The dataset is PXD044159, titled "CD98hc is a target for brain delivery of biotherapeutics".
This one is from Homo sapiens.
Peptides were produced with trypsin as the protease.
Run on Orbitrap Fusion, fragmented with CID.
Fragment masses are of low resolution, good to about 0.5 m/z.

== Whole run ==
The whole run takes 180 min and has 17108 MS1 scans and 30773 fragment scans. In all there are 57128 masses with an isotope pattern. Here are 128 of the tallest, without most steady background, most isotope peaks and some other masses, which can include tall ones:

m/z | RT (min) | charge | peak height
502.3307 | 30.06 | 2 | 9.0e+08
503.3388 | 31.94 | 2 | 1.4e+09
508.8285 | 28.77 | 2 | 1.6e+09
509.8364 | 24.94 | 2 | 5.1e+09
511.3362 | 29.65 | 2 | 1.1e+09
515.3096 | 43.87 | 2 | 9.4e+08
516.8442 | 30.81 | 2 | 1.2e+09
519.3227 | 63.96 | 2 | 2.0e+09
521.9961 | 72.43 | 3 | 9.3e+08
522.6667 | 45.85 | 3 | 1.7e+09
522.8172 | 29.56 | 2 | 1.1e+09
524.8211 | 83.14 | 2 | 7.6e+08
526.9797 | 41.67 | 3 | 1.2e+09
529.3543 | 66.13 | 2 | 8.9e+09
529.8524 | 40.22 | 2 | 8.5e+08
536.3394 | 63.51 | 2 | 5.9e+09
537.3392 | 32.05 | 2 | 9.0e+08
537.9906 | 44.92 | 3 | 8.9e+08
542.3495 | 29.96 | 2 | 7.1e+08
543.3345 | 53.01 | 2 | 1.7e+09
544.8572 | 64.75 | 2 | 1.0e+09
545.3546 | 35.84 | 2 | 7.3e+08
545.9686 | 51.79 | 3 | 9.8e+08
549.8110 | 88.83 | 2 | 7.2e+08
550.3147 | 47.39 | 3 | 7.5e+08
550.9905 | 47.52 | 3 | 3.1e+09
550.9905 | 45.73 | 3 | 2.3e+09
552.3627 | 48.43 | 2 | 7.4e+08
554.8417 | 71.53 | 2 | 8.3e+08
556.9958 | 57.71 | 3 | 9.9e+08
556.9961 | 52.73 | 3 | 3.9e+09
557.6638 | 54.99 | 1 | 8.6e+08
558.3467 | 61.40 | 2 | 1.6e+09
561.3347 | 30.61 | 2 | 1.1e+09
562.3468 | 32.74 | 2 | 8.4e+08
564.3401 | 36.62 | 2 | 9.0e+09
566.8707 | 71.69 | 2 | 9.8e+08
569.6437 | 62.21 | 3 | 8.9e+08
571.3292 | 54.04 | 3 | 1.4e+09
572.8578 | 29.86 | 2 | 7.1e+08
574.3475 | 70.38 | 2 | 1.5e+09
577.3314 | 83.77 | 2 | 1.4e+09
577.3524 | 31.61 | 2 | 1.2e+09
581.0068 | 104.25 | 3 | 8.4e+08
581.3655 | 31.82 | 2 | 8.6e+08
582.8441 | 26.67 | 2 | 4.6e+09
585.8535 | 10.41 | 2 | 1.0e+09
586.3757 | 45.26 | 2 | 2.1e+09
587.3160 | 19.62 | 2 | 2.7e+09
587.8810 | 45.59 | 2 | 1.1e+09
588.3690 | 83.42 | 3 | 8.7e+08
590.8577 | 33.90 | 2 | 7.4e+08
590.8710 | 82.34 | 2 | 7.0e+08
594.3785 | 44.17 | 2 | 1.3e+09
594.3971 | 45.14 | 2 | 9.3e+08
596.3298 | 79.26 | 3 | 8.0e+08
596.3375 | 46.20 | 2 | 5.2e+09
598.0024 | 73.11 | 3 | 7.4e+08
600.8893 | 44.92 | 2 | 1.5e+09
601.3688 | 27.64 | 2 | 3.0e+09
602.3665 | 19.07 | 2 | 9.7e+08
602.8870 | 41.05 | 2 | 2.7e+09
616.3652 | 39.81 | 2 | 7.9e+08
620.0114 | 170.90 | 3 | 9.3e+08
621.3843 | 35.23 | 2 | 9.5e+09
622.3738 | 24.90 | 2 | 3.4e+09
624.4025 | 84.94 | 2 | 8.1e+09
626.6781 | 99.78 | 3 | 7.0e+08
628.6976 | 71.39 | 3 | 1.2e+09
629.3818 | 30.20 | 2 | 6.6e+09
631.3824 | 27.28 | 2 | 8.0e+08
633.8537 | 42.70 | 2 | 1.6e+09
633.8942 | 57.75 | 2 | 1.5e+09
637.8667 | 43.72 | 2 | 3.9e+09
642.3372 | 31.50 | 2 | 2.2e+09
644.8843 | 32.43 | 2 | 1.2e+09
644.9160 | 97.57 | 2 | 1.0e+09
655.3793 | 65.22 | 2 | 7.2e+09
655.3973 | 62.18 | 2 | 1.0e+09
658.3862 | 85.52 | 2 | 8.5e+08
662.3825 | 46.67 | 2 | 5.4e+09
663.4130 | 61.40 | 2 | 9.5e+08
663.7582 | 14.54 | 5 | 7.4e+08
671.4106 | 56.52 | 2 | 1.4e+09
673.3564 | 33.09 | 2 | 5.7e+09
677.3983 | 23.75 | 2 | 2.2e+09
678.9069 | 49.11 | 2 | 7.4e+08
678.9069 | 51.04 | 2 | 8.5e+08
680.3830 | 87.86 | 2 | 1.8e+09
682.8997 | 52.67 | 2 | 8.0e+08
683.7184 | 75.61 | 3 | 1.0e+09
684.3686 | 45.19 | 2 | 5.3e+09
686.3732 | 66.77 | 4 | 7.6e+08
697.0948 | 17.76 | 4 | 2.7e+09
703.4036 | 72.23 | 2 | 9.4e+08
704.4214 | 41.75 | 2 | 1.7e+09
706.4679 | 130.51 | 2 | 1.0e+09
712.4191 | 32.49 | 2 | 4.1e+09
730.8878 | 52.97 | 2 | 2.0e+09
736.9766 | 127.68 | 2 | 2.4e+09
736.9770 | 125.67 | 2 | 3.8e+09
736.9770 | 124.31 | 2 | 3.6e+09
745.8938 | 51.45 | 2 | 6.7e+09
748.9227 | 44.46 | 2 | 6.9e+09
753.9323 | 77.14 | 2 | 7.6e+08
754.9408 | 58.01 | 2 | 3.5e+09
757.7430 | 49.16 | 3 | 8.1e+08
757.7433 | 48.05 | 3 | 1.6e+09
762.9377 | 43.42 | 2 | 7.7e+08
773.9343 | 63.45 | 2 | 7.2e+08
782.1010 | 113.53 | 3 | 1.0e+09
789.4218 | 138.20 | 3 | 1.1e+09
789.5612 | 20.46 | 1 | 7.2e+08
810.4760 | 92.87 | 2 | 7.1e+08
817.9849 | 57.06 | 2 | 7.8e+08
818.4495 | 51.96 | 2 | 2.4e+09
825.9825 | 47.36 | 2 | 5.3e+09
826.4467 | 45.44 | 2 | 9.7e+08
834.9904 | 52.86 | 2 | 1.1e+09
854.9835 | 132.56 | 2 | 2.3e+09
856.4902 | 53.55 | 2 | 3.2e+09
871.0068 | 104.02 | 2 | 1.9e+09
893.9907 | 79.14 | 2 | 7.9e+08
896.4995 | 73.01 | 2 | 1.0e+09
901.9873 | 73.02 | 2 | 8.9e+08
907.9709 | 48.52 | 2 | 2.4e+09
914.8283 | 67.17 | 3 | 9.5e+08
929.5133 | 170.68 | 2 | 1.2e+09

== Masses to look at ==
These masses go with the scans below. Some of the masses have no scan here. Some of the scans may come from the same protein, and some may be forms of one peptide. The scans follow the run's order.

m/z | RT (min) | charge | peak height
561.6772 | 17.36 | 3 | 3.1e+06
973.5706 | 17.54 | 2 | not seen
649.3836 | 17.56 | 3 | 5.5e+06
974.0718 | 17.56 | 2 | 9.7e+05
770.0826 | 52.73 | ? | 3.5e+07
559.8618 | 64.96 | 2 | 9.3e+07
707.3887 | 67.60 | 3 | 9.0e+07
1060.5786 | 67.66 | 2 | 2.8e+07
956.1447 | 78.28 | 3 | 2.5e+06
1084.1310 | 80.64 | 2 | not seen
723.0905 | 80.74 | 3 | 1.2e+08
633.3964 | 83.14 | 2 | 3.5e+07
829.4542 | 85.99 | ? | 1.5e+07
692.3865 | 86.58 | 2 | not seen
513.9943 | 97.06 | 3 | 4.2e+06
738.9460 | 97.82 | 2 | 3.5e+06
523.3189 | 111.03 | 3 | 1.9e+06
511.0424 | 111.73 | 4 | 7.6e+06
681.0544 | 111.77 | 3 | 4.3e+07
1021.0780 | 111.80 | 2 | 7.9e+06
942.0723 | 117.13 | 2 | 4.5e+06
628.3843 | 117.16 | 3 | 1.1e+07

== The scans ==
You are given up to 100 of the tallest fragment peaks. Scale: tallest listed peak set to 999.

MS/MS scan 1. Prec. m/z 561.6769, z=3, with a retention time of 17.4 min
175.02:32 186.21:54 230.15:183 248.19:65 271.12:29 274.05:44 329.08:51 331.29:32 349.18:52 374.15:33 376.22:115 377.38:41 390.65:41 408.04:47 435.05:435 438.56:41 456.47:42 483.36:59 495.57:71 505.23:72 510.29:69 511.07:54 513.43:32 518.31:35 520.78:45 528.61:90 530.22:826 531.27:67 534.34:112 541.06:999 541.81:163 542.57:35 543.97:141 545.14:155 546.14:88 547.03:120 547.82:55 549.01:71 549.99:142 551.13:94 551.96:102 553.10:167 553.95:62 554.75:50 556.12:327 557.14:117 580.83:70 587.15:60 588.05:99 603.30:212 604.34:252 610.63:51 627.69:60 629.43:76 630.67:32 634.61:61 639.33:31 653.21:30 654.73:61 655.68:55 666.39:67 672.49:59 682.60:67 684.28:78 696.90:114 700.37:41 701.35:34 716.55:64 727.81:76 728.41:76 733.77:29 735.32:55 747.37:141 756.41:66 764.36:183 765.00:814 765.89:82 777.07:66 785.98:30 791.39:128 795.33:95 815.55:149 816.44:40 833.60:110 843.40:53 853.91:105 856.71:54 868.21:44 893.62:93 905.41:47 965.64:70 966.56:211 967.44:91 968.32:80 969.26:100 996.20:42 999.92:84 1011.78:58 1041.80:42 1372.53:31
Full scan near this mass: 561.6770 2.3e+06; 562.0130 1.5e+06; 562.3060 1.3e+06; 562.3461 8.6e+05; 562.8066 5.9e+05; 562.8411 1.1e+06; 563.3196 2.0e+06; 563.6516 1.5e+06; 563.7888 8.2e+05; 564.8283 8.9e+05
Proposed sequence: [TMT6plex]-SGHK[TMT6plex]PDNIK[TMT6plex]
Confidence: 98%
Other possibilities: none close
Source protein: ATP-dependent translocase ABCB1 (ABCB1, P08183)
Annotated peaks: {"541.06": "b6++", "435.05": "b4++", "603.30": "y3+", "815.55": "y5+", "376.22": "y1+", "965.64": "b5+", "377.38": "y1+ iso1", "816.44": "y5+ iso1", "374.15": "b2+"}

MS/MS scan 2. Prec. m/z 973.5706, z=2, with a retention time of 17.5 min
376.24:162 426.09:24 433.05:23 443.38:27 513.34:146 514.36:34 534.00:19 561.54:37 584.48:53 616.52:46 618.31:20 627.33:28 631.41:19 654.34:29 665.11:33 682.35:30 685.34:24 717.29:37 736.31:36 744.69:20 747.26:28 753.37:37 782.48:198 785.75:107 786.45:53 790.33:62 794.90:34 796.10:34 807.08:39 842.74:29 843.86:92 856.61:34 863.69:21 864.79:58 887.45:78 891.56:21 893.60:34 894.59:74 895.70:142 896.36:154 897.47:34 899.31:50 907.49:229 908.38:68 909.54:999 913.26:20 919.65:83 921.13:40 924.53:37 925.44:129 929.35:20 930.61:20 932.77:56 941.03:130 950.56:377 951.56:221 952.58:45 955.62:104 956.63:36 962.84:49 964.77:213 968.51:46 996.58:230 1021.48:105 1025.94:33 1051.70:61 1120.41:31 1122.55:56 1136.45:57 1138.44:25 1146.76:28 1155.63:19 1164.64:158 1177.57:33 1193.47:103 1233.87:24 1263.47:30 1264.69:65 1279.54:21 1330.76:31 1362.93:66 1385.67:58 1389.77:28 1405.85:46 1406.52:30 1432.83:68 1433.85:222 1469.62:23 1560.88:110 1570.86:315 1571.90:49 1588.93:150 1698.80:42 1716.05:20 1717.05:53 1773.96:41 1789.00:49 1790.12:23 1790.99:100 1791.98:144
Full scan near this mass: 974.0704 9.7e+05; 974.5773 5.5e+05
Proposed sequence: [TMT6plex]-RGAPAAATAPAPTAHK[TMT6plex]
Confidence: 99%
Other possibilities: none close
Source protein: Histone H1.10 (H1-10, Q92522)
Annotated peaks: {"950.56": "y7+", "1570.86": "b15+", "996.58": "b9+", "907.49": "b8-H2O+", "1433.85": "b14+", "951.56": "y7+ iso1", "964.77": "prec-H2O++", "782.48": "y5+", "376.24": "y1+", "1164.64": "b11+", "513.34": "y2+", "925.44": "b8+", "1560.88": "y15+", "1021.48": "y8+", "1432.83": "y13+", "908.38": "b8-H2O+ iso1", "1264.69": "y11+", "1122.55": "y9+", "584.48": "y3+", "1571.90": "b15+ iso1", "1405.85": "a14+", "753.37": "b6+", "514.36": "b3+", "682.35": "b5+", "654.34": "a5+", "443.38": "b2+", "685.34": "y4+"}

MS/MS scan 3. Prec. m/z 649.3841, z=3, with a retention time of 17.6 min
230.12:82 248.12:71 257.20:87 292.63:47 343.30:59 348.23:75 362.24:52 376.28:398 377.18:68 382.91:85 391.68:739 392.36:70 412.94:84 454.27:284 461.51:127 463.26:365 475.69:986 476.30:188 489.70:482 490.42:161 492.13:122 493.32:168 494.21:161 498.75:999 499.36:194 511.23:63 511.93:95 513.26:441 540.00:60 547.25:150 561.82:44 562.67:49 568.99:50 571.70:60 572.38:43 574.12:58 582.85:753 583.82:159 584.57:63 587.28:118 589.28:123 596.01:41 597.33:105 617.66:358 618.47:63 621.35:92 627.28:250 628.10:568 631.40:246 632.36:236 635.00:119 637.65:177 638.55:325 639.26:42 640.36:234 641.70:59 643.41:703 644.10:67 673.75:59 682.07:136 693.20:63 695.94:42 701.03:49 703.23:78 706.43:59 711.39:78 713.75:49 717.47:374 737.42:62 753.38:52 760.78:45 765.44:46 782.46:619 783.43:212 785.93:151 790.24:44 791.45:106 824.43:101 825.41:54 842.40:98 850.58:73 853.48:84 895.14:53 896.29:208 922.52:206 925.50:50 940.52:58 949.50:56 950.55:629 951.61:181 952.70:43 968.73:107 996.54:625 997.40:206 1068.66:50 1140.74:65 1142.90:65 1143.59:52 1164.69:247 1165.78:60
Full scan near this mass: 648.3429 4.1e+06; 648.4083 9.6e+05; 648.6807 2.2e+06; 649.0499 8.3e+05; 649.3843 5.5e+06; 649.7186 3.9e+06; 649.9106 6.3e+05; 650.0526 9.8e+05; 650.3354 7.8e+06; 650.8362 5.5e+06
Same neutral mass as scan 2, in a different charge state and at about the same time. Recurring here: that scan's b6+, b8+, b9+, b11+, y1+, y2+, y5+ and y7+.
Proposed sequence: [TMT6plex]-RGAPAAATAPAPTAHK[TMT6plex]
Confidence: 99%
Other possibilities: none close
Source protein: Histone H1.10 (H1-10, Q92522)
Annotated peaks: {"498.75": "b9++", "475.69": "y7++", "582.85": "b11++", "391.68": "y5++", "643.41": "prec-H2O+++", "950.55": "y7+", "996.54": "b9+", "782.46": "y5+", "513.26": "y2+", "376.28": "y1+", "463.26": "b8++", "454.27": "b8-H2O++", "1164.69": "b11+", "631.40": "b12++", "783.43": "y5+ iso1", "997.40": "b9+ iso1", "951.61": "y7+ iso1", "785.93": "b15++", "547.25": "b10++", "682.07": "b13++", "597.33": "y10++", "824.43": "b7+", "257.20": "y2++", "853.48": "y6+", "412.94": "b7++", "511.23": "y8++", "1165.78": "b11+ iso1", "825.41": "b7+ iso1", "753.38": "b6+", "925.50": "b8+", "765.44": "y5-NH3+", "561.82": "y9++"}

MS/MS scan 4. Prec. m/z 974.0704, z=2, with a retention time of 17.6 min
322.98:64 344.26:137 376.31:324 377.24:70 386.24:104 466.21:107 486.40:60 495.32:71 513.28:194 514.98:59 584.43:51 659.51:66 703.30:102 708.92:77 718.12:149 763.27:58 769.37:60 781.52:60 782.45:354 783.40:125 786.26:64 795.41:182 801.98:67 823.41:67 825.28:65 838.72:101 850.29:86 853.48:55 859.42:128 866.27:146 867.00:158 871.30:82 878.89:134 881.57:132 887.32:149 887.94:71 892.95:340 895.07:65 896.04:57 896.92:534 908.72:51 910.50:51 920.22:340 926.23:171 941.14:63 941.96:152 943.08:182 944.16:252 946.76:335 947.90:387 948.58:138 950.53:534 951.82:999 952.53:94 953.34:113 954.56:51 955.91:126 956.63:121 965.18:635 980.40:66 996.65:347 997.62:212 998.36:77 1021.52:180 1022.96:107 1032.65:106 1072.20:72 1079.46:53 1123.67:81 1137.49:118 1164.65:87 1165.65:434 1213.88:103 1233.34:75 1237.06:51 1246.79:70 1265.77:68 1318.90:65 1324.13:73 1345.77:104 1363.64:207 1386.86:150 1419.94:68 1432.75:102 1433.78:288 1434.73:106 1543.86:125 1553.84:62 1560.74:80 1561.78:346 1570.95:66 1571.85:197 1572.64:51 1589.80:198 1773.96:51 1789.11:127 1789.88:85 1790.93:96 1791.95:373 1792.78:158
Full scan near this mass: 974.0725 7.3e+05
Proposed sequence: [TMT6plex]-RGAPAAATAPAPTAHK[TMT6plex] at M+1
Confidence: 99%
Other possibilities: none close
Source protein: Histone H1.10 (H1-10, Q92522)
Annotated peaks: {"950.53": "y7+", "782.45": "y5+", "996.65": "b9+", "376.31": "y1+", "1433.78": "b14+", "997.62": "b9+ iso1", "513.28": "y2+", "1021.52": "y8+", "783.40": "y5+ iso1", "1543.86": "y15-NH3+", "1434.73": "b14+ iso1", "386.24": "b1+", "1345.77": "b13-NH3+", "1432.75": "y13+", "1164.65": "b11+", "1560.74": "y15+", "495.32": "y2-H2O+", "377.24": "y1+ iso1", "1246.79": "y11-H2O+", "1570.95": "b15+", "1553.84": "b15-NH3+", "486.40": "a3+", "853.48": "y6+", "584.43": "y3+"}

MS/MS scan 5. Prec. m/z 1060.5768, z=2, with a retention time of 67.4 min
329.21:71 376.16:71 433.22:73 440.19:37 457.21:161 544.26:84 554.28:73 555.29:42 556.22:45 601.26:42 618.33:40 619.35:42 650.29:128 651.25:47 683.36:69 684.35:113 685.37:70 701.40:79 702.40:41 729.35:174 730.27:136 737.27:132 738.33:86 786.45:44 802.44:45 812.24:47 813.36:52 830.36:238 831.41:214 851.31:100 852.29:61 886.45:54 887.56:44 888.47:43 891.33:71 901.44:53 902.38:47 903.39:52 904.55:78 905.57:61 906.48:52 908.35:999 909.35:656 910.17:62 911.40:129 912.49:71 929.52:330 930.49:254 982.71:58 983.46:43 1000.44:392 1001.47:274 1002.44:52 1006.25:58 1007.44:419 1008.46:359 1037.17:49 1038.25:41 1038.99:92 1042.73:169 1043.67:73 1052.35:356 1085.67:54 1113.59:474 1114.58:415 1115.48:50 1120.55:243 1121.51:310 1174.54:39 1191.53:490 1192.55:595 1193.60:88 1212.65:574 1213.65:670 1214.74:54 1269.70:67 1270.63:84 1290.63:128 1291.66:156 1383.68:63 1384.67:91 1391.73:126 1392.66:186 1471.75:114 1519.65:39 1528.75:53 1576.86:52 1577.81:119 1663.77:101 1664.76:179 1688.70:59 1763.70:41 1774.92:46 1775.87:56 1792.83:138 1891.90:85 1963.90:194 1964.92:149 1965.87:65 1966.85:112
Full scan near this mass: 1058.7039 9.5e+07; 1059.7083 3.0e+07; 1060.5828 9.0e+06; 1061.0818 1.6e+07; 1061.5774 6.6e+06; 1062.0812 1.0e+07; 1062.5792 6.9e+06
Proposed sequence: [TMT6plex]-VQSGQTVALVGNSGC[Carbamidomethyl]GK[TMT6plex]
Confidence: 99%
Other possibilities: none close
Source protein: ATP-dependent translocase ABCB1 (ABCB1, P08183)
Annotated peaks: {"908.35": "y7+", "909.35": "y7+ iso1", "1212.65": "b10+", "1191.53": "y10+", "1113.59": "b9+", "1007.44": "y8+", "1114.58": "b9+ iso1", "1000.44": "b8+", "1052.35": "prec-NH3++", "929.52": "b7+", "1001.47": "b8+ iso1", "1120.55": "y9+", "830.36": "b6+", "729.35": "b5+", "457.21": "b2+", "737.27": "y5+", "911.40": "b7-H2O+", "1290.63": "y11+", "650.29": "y4+", "1391.73": "y12+", "1663.77": "y15+", "851.31": "y6+", "544.26": "b3+", "701.40": "a5+", "433.22": "y2+", "329.21": "b1+", "376.16": "y1+", "891.33": "y7-NH3+", "1269.70": "b11+", "1383.68": "b12+", "852.29": "y6+ iso1", "1775.87": "y16-NH3+ iso1", "1085.67": "a9+", "901.44": "a7+", "813.36": "b6-NH3+", "1576.86": "y14+", "812.24": "b6-H2O+", "651.25": "y4+ iso1", "1774.92": "y16-NH3+", "802.44": "a6+", "983.46": "b8-NH3+", "601.26": "b4+", "1174.54": "y10-NH3+", "1519.65": "y13+", "440.19": "b2-NH3+"}

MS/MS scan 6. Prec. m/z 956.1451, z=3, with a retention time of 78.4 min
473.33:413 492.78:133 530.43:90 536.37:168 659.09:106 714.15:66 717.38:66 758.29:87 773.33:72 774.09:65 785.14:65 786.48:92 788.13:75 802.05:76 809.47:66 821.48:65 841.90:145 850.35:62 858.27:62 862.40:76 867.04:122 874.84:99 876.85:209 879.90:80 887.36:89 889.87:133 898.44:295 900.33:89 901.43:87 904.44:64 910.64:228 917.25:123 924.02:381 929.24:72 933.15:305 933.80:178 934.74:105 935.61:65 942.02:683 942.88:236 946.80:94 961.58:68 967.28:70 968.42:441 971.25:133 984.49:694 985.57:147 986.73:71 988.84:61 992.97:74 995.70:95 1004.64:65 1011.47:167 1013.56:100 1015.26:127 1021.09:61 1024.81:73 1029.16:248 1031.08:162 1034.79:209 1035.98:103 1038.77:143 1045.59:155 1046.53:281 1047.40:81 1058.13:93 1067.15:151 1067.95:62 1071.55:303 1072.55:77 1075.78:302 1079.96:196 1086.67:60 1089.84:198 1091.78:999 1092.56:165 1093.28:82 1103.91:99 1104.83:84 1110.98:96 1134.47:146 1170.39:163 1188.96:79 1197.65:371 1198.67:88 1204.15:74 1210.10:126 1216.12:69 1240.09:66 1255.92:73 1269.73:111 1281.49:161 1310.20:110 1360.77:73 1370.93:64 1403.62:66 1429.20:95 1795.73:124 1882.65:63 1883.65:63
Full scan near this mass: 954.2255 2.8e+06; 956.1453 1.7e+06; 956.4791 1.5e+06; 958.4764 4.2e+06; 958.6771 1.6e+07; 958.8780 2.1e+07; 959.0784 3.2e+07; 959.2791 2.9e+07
Proposed sequence: FNGGGHINHSIFWTNLSPNGGGEPK[TMT6plex]
Confidence: 99%
Other possibilities: none close
Source protein: Superoxide dismutase [Mn], mitochondrial (SOD2, P04179)
Annotated peaks: {"984.49": "y8+", "942.02": "b17++", "473.33": "y2+", "1197.65": "b23++", "933.15": "b17-H2O++", "1071.55": "y9+", "1075.78": "b20++", "898.44": "b16++", "536.37": "y9++", "1281.49": "b12+", "1067.15": "b20-H2O++", "985.57": "y8+ iso1", "1134.47": "b11+", "841.90": "b15++", "492.78": "y8++", "1795.73": "b16+", "867.04": "y14++", "887.36": "y7+", "1072.55": "y9+ iso1", "773.33": "y6+", "967.28": "y16++", "850.35": "y22+++"}

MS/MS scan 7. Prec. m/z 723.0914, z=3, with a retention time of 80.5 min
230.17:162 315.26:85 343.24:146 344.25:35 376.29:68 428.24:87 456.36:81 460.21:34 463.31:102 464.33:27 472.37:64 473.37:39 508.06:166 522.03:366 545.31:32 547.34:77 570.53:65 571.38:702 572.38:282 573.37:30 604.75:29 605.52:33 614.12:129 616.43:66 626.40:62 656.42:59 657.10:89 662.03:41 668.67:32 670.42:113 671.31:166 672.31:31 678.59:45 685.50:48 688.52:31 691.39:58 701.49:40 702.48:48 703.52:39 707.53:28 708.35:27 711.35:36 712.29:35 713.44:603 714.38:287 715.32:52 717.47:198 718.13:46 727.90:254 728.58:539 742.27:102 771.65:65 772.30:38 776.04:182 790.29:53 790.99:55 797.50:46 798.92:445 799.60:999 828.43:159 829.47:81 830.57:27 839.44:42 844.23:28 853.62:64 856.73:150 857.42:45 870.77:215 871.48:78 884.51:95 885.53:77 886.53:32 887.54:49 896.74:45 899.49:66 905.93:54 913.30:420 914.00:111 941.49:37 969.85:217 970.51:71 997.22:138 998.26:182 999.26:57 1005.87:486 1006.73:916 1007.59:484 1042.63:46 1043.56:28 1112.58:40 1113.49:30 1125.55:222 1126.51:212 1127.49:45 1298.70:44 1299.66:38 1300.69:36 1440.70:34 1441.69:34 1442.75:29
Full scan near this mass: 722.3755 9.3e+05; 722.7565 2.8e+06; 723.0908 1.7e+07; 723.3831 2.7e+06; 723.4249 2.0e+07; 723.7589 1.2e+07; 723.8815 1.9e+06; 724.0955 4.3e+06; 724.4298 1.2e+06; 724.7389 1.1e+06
Proposed sequence: [TMT6plex]-IIDNK[TMT6plex]PSIDSYSK[TMT6plex]
Confidence: 99%
Other possibilities: none close
Source protein: ATP-dependent translocase ABCB1 (ABCB1, P08183)
Annotated peaks: {"571.38": "b3+", "713.44": "y4+", "798.92": "y10++", "913.30": "y12++", "522.03": "b5++", "714.38": "y4+ iso1", "572.38": "b3+ iso1", "727.90": "b9++", "1125.55": "y8+", "717.47": "prec-H2O+++", "828.43": "y5+", "856.73": "y11++", "343.24": "b1+", "614.12": "b7++", "670.42": "b8++", "463.31": "y2+", "742.27": "y9++", "428.24": "a2+", "315.26": "a1+", "829.47": "y5+ iso1", "456.36": "b2+", "376.29": "y1+", "771.65": "b10++", "570.53": "b6++", "626.40": "y3+", "685.50": "b4+", "1042.63": "b5+", "896.74": "b12++", "941.49": "y6+", "1043.56": "b5+ iso1", "464.33": "y2+ iso1"}

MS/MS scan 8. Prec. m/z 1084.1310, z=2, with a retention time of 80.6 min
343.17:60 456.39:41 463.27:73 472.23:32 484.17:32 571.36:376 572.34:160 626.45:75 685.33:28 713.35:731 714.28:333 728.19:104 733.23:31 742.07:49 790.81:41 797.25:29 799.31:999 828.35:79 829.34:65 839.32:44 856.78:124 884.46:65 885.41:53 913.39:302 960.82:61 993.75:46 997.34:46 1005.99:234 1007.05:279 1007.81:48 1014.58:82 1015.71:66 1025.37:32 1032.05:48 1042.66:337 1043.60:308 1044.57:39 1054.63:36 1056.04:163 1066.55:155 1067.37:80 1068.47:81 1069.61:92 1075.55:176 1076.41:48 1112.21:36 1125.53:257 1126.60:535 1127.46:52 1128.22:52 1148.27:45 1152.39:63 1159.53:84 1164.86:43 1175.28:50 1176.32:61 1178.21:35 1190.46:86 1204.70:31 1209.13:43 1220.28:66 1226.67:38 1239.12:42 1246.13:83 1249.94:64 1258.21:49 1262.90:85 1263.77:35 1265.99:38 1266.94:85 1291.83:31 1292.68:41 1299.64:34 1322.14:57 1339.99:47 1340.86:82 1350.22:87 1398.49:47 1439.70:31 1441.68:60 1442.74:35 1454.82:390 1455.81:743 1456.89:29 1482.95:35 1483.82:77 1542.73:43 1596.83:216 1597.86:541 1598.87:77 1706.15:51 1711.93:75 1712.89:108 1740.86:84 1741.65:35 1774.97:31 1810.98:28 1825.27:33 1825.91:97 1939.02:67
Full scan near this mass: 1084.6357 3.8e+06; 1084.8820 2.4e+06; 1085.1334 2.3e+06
The same neutral mass as scan 7, at another charge and at about the same time. Shared peaks include that scan's y3+, y4+, y5+, y8+, y9++, y10++, y11++ and y12++.
Proposed sequence: [TMT6plex]-IIDNK[TMT6plex]PSIDSYSK[TMT6plex]
Confidence: 99%
Other possibilities: none close
Source protein: ATP-dependent translocase ABCB1 (ABCB1, P08183)
Annotated peaks: {"799.31": "y10++", "713.35": "y4+", "1454.82": "b9+", "571.36": "b3+", "1042.66": "b5+", "714.28": "y4+ iso1", "913.39": "y12++", "1125.53": "y8+", "1596.83": "y10+", "572.34": "b3+ iso1", "856.78": "y11++", "728.19": "b9++", "1014.58": "a5+", "828.35": "y5+", "626.45": "y3+", "1711.93": "y11+", "463.27": "y2+", "343.17": "b1+", "742.07": "y9++", "456.39": "b2+", "1226.67": "b7+", "1482.95": "y9+", "1774.97": "b12-NH3+", "685.33": "b4+"}

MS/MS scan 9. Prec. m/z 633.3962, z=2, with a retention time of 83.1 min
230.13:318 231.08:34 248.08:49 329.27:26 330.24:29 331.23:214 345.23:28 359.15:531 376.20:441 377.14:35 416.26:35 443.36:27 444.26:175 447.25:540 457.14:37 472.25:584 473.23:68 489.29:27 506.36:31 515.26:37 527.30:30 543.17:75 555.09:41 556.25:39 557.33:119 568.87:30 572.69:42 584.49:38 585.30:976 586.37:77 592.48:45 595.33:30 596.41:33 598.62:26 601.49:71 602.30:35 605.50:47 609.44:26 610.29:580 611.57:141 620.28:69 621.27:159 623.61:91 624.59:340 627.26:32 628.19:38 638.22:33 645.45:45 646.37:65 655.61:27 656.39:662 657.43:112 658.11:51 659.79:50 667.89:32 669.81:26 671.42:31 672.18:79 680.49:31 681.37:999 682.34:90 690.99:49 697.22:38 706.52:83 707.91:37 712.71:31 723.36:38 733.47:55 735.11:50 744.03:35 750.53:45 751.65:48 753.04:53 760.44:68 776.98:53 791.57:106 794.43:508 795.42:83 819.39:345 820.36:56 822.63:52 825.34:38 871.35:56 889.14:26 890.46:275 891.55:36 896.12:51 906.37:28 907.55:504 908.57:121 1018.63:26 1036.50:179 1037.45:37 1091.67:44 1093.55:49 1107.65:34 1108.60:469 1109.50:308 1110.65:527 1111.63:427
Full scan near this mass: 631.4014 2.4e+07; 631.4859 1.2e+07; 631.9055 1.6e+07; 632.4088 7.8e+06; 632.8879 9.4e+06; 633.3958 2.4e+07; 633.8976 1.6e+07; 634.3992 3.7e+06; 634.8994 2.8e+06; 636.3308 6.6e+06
Proposed sequence: [TMT6plex]-ELLAYAK[TMT6plex]
Confidence: 99%
Other possibilities: none close
Source protein: ATP-dependent translocase ABCB1 (ABCB1, P08183)
Annotated peaks: {"681.37": "y4+", "585.30": "b3+", "656.39": "b4+", "472.25": "b2+", "610.29": "y3+", "447.25": "y2+", "359.15": "b1+", "794.43": "y5+", "907.55": "y6+", "376.20": "y1+", "819.39": "b5+", "624.59": "prec-H2O++", "890.46": "b6+", "331.23": "a1+", "444.26": "a2+", "908.57": "y6+ iso1", "557.33": "a3+", "657.43": "b4+ iso1", "682.34": "y4+ iso1", "795.42": "y5+ iso1", "586.37": "b3+ iso1", "473.23": "b2+ iso1", "820.36": "b5+ iso1", "891.55": "b6+ iso1", "377.14": "y1+ iso1"}

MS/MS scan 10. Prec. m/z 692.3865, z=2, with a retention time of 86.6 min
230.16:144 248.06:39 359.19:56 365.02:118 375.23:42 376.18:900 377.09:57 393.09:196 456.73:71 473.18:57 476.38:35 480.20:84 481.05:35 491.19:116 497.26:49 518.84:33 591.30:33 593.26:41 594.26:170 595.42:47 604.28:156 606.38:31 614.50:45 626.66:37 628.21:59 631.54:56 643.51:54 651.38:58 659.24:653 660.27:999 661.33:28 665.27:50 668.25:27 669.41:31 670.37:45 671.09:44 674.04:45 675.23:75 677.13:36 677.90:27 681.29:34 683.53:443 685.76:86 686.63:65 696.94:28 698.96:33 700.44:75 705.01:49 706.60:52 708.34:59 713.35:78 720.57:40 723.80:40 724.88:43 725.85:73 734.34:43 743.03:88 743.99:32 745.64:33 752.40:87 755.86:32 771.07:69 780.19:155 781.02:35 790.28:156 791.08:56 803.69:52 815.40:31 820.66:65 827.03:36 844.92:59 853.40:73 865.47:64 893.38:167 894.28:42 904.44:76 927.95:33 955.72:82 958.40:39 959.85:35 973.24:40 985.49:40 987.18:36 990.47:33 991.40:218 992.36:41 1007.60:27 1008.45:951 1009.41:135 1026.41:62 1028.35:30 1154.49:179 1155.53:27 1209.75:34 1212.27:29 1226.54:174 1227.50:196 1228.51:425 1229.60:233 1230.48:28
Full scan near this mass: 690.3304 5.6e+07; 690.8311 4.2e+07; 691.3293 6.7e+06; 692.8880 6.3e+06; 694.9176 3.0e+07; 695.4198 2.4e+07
Proposed sequence: [TMT6plex]-YSNWLDK[TMT6plex]
Confidence: 99%
Other possibilities: none close
Source protein: ATP-dependent translocase ABCB1 (ABCB1, P08183)
Annotated peaks: {"1008.45": "b6+", "376.18": "y1+", "683.53": "prec-H2O++", "991.40": "y6+", "393.09": "b1+", "594.26": "b3+", "893.38": "b5+", "604.28": "y3+", "790.28": "y4+", "780.19": "b4+", "1009.41": "b6+ iso1", "365.02": "a1+", "491.19": "y2+", "480.20": "b2+", "904.44": "y5+", "473.18": "y2-H2O+", "377.09": "y1+ iso1", "359.19": "y1-NH3+", "595.42": "b3+ iso1", "894.28": "b5+ iso1", "992.36": "y6+ iso1", "481.05": "b2+ iso1", "781.02": "b4+ iso1", "990.47": "b6-H2O+"}

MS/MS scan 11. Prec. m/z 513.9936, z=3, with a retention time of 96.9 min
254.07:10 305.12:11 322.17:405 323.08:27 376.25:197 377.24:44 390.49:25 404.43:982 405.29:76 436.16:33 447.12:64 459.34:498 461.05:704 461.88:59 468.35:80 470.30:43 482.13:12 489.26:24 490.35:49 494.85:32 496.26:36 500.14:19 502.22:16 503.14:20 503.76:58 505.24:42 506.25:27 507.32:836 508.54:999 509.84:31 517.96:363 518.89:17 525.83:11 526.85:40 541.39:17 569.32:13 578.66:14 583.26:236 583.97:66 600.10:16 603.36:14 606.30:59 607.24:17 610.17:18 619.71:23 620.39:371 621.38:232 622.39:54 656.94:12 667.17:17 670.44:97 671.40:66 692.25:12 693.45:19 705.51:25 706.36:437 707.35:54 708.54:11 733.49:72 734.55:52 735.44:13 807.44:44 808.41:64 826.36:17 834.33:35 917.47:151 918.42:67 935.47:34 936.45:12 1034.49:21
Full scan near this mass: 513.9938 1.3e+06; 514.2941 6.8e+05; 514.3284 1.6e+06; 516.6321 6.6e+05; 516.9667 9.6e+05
Proposed sequence: [TMT6plex]-IYDSVK[TMT6plex]K[TMT6plex]
Confidence: 40%
Other possibilities: [TMT6plex]-IVVEHIIMK[TMT6plex] (prob. 30%)
More than one peptide fits the precursor and some of the fragments.
Source protein: Glycylpeptide N-tetradecanoyltransferase 2 (NMT2, O60551), if the peptide is right
Annotated peaks (best match): {"404.43": "b5++", "517.96": "y5++", "583.26": "b6++", "376.25": "y1+", "733.49": "y2+", "807.44": "b5+", "377.24": "y1+ iso1", "1034.49": "y5+"}

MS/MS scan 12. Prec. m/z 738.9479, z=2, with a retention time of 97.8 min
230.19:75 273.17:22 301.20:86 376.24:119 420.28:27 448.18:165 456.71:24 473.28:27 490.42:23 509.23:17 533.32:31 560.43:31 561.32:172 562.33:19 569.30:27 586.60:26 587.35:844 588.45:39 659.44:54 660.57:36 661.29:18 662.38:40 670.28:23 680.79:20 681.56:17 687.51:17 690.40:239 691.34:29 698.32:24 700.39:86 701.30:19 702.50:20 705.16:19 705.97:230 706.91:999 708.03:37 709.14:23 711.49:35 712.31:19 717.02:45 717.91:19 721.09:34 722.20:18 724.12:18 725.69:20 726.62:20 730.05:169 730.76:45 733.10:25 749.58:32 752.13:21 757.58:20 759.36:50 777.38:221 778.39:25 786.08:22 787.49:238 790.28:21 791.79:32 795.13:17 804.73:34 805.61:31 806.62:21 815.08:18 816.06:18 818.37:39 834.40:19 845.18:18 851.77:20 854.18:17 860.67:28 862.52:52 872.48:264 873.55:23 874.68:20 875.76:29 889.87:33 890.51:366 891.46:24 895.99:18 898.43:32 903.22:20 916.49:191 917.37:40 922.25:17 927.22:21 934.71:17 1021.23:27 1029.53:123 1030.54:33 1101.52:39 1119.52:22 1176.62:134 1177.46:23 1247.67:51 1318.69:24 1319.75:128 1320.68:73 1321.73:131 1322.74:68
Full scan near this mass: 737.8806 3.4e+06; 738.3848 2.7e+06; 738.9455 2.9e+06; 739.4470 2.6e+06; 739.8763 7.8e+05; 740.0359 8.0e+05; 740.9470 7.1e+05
Proposed sequence: [TMT6plex]-AFIESLPNK[TMT6plex]
Confidence: 99%
Other possibilities: none close
Source protein: ATP-dependent translocase ABCB1 (ABCB1, P08183)
Annotated peaks: {"587.35": "y3+", "890.51": "b6+", "872.48": "b6-H2O+", "690.40": "b4+", "787.49": "y5+", "777.38": "b5+", "916.49": "y6+", "561.32": "b3+", "730.05": "prec-H2O++", "448.18": "b2+", "1176.62": "y8+", "1029.53": "y7+", "376.24": "y1+", "700.39": "y4+", "301.20": "b1+", "862.52": "a6+", "759.36": "b5-H2O+", "917.37": "y6+ iso1", "662.38": "a4+", "1101.52": "b8+", "588.45": "y3+ iso1", "1030.54": "y7+ iso1", "898.43": "y6-H2O+", "533.32": "a3+", "691.34": "b4+ iso1", "420.28": "a2+", "473.28": "y2-NH3+", "569.30": "y3-H2O+", "778.39": "b5+ iso1", "891.46": "b6+ iso1", "1177.46": "y8+ iso1", "490.42": "y2+", "873.55": "b6-H2O+ iso1", "273.17": "a1+", "701.30": "y4+ iso1", "562.33": "b3+ iso1"}

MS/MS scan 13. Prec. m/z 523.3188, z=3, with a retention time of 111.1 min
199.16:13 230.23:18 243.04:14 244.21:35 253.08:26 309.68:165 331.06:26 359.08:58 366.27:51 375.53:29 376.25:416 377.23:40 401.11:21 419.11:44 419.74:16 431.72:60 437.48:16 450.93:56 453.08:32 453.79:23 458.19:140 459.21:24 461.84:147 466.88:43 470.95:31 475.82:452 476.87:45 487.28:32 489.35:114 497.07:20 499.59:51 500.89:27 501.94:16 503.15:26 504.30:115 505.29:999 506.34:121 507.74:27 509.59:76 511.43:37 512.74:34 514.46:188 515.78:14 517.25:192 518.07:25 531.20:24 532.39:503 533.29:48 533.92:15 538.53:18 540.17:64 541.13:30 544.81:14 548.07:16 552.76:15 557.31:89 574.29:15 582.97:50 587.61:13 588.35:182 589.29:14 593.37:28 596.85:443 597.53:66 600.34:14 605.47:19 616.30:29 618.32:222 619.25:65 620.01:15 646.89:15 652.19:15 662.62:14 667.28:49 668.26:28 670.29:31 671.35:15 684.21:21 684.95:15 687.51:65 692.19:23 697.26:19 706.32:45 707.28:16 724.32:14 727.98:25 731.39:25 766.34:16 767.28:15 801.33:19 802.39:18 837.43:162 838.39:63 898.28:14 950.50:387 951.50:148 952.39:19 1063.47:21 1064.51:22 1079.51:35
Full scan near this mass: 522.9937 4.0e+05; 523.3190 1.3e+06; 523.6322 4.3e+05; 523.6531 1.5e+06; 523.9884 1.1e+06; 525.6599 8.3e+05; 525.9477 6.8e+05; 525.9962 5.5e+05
Proposed sequence: ISAAHIIMIIEK[TMT6plex]
Confidence: 99%
Other possibilities: none close
Source protein: ATP-dependent translocase ABCB1 (ABCB1, P08183)
Annotated peaks: {"505.29": "y2+", "532.39": "b10++", "475.82": "b9++", "596.85": "b11++", "376.25": "y1+", "950.50": "b9+", "618.32": "y3+", "517.25": "prec-H2O+++", "309.68": "y3++", "837.43": "b8+", "951.50": "b9+ iso1", "506.34": "y2+ iso1", "619.25": "y3+ iso1", "838.39": "b8+ iso1", "431.72": "y5++", "366.27": "y4++", "706.32": "b7+", "377.23": "y1+ iso1", "487.28": "y2-H2O+", "593.37": "b6+", "731.39": "y4+", "727.98": "y11++", "707.28": "b7+ iso1"}

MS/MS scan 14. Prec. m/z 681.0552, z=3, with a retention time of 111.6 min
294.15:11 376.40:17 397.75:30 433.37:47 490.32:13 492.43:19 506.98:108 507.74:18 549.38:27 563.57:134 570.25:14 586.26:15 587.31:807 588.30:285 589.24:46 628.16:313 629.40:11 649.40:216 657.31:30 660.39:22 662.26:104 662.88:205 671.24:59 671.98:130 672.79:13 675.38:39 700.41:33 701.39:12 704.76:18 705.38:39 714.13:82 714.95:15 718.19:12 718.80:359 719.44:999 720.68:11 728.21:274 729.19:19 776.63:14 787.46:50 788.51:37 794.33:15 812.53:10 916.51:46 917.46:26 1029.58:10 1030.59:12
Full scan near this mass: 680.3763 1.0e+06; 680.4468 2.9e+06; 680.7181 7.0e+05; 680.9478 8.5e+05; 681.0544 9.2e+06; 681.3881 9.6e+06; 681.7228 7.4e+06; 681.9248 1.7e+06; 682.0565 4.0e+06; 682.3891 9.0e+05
Relative to scan 12, the neutral mass is about 564.26 Da heavier. Shared peaks include that scan's y3+, y4+, y5+, y6+ and y7+.
Proposed sequence: [TMT6plex]-EANIHAFIESLPNK[TMT6plex]
Confidence: 99%
Other possibilities: none close
Source protein: ATP-dependent translocase ABCB1 (ABCB1, P08183)
Annotated peaks: {"587.31": "y3+", "718.80": "b11-H2O++", "628.16": "b9++", "588.30": "y3+ iso1", "728.21": "b11++", "563.57": "b8++", "506.98": "b7++", "662.26": "b10-H2O++", "671.24": "b10++", "787.46": "y5+", "433.37": "b6++", "916.51": "y6+", "700.41": "y4+", "397.75": "b5++", "657.31": "b4+", "917.46": "y6+ iso1", "701.39": "y4+ iso1", "1029.58": "y7+"}

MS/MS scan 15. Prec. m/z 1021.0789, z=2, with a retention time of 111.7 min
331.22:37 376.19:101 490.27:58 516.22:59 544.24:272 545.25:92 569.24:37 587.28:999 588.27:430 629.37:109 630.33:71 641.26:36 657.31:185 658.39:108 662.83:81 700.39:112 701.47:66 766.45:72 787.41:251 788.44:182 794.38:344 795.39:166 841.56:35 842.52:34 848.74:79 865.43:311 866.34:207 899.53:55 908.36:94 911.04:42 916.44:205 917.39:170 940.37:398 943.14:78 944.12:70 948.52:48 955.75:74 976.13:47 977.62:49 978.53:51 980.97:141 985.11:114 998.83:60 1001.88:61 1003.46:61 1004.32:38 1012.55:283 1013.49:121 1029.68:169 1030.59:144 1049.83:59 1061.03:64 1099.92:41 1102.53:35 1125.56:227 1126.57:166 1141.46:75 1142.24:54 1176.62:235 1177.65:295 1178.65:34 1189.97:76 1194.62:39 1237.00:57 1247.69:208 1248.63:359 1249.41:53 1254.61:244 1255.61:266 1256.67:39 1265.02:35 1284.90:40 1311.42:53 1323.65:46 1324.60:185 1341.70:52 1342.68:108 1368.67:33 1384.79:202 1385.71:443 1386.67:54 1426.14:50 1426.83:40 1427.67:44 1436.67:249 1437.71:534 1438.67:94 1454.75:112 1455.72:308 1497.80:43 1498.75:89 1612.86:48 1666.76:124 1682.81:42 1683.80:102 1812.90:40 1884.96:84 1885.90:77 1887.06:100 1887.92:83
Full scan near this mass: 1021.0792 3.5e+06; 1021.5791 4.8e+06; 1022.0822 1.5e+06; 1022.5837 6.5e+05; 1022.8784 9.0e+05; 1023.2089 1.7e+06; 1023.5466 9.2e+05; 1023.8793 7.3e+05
Same neutral mass as scan 14, in a different charge state and at about the same time. The peaks in common include that scan's b4+, y3+, y4+, y5+, y6+ and y7+.
Proposed sequence: [TMT6plex]-EANIHAFIESLPNK[TMT6plex]
Confidence: 99%
Other possibilities: none close
Source protein: ATP-dependent translocase ABCB1 (ABCB1, P08183)
Annotated peaks: {"587.28": "y3+", "1437.71": "b11-NH3+", "588.27": "y3+ iso1", "794.38": "b5+", "865.43": "b6+", "544.24": "b3+", "787.41": "y5+", "1436.67": "b11-H2O+", "1254.61": "b9+", "1176.62": "y8+", "1125.56": "b8+", "1247.69": "y9+", "866.34": "b6+ iso1", "916.44": "y6+", "1384.79": "y10+", "1324.60": "b10-NH3+", "657.31": "b4+", "1029.68": "y7+", "795.39": "b5+ iso1", "1126.57": "b8+ iso1", "1454.75": "b11+", "700.39": "y4+", "629.37": "a4+", "376.19": "y1+", "1438.67": "b11-NH3+ iso1", "545.25": "b3+ iso1", "766.45": "a5+", "701.47": "y4+ iso1", "516.22": "a3+", "490.27": "y2+", "899.53": "y6-NH3+", "1341.70": "b10+", "1323.65": "b10-H2O+", "1497.80": "y11+", "1682.81": "y13+", "569.24": "y3-H2O+", "331.22": "a1+"}

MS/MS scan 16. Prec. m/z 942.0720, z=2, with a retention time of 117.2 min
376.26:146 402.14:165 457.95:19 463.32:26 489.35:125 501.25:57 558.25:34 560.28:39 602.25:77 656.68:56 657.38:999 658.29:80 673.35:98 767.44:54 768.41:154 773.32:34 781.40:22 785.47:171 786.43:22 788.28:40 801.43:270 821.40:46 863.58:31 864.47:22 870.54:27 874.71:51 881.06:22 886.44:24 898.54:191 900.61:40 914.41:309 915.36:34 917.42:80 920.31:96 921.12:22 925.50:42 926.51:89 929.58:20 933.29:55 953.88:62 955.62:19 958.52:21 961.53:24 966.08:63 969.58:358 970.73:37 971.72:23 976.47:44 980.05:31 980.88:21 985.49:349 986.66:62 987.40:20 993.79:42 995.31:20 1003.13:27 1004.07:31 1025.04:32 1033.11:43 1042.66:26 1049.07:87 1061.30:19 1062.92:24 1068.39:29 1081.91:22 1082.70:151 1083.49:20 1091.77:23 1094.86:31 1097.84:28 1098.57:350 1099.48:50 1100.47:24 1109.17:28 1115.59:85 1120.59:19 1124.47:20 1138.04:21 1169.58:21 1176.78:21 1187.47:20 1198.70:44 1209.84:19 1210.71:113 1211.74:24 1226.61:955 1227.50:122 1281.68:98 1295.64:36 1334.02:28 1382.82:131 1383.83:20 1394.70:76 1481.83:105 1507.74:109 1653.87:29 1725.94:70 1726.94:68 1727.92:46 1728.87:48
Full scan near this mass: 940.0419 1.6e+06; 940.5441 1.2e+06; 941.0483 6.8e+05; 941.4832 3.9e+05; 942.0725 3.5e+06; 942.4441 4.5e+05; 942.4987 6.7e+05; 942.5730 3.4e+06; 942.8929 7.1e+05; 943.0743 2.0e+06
Proposed sequence: [TMT6plex]-GDVTAQIALQPALK[TMT6plex]
Confidence: 99%
Other possibilities: none close
Source protein: Superoxide dismutase [Mn], mitochondrial (SOD2, P04179)
Annotated peaks: {"657.38": "y4+", "1226.61": "b10+", "969.58": "y7+", "1098.57": "b9+", "985.49": "b8+", "914.41": "b7+", "801.43": "b6+", "898.54": "y6+", "785.47": "y5+", "402.14": "b2+", "768.41": "y5-NH3+", "1082.70": "y8+", "376.26": "y1+", "1382.82": "y11+", "489.35": "y2+", "1227.50": "b10+ iso1", "1210.71": "y9+", "1507.74": "b13+", "1481.83": "y12+", "1281.68": "y10+", "673.35": "b5+", "658.29": "y4+ iso1", "602.25": "b4+", "1394.70": "b12+", "986.66": "b8+ iso1", "501.25": "b3+", "767.44": "y5-H2O+", "1099.48": "b9+ iso1", "560.28": "y3+", "970.73": "y7+ iso1", "915.36": "b7+ iso1", "773.32": "a6+", "1211.74": "y9+ iso1", "886.44": "a7+", "786.43": "y5+ iso1", "1383.83": "y11+ iso1"}

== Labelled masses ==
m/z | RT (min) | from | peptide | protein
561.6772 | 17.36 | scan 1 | [TMT6plex]-SGHK[TMT6plex]PDNIK[TMT6plex] | ABCB1
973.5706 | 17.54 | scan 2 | [TMT6plex]-RGAPAAATAPAPTAHK[TMT6plex] | H1-10
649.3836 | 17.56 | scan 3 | [TMT6plex]-RGAPAAATAPAPTAHK[TMT6plex] | H1-10
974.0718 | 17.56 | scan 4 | [TMT6plex]-RGAPAAATAPAPTAHK[TMT6plex] at M+1 | H1-10
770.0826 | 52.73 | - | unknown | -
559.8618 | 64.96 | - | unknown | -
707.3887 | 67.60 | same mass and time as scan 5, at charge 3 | [TMT6plex]-VQSGQTVALVGNSGC[Carbamidomethyl]GK[TMT6plex] | ABCB1
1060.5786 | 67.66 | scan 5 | [TMT6plex]-VQSGQTVALVGNSGC[Carbamidomethyl]GK[TMT6plex] | ABCB1
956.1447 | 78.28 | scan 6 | FNGGGHINHSIFWTNLSPNGGGEPK[TMT6plex] | SOD2
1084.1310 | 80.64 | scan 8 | [TMT6plex]-IIDNK[TMT6plex]PSIDSYSK[TMT6plex] | ABCB1
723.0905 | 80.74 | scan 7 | [TMT6plex]-IIDNK[TMT6plex]PSIDSYSK[TMT6plex] | ABCB1
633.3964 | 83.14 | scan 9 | [TMT6plex]-ELLAYAK[TMT6plex] | ABCB1
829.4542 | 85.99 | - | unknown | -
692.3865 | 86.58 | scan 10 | [TMT6plex]-YSNWLDK[TMT6plex] | ABCB1
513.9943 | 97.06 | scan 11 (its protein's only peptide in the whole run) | [TMT6plex]-IYDSVK[TMT6plex]K[TMT6plex] (only a guess) | NMT2, if the peptide is right (rests on one peptide)
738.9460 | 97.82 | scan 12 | [TMT6plex]-AFIESLPNK[TMT6plex] | ABCB1
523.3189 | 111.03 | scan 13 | ISAAHIIMIIEK[TMT6plex] | ABCB1
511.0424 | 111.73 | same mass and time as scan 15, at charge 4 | [TMT6plex]-EANIHAFIESLPNK[TMT6plex] | ABCB1
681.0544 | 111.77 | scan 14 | [TMT6plex]-EANIHAFIESLPNK[TMT6plex] | ABCB1
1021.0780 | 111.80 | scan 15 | [TMT6plex]-EANIHAFIESLPNK[TMT6plex] | ABCB1
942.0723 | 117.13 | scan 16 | [TMT6plex]-GDVTAQIALQPALK[TMT6plex] | SOD2
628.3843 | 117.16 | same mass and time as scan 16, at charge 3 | [TMT6plex]-GDVTAQIALQPALK[TMT6plex] | SOD2

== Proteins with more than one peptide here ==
- Scans 1, 5, 7, 8, 9, 10, 12, 13, 14 and 15: 8 peptides of ATP-dependent translocase ABCB1 (ABCB1, P08183). These scans cover residues 42-48, 243-249, 368-389, 417-433, 1003-1014 and 1151-1164 of its 1280 residues.
- Scans 6 and 16: 2 peptides of Superoxide dismutase [Mn], mitochondrial (SOD2, P04179). These scans cover residues 76-114 of its 222 residues.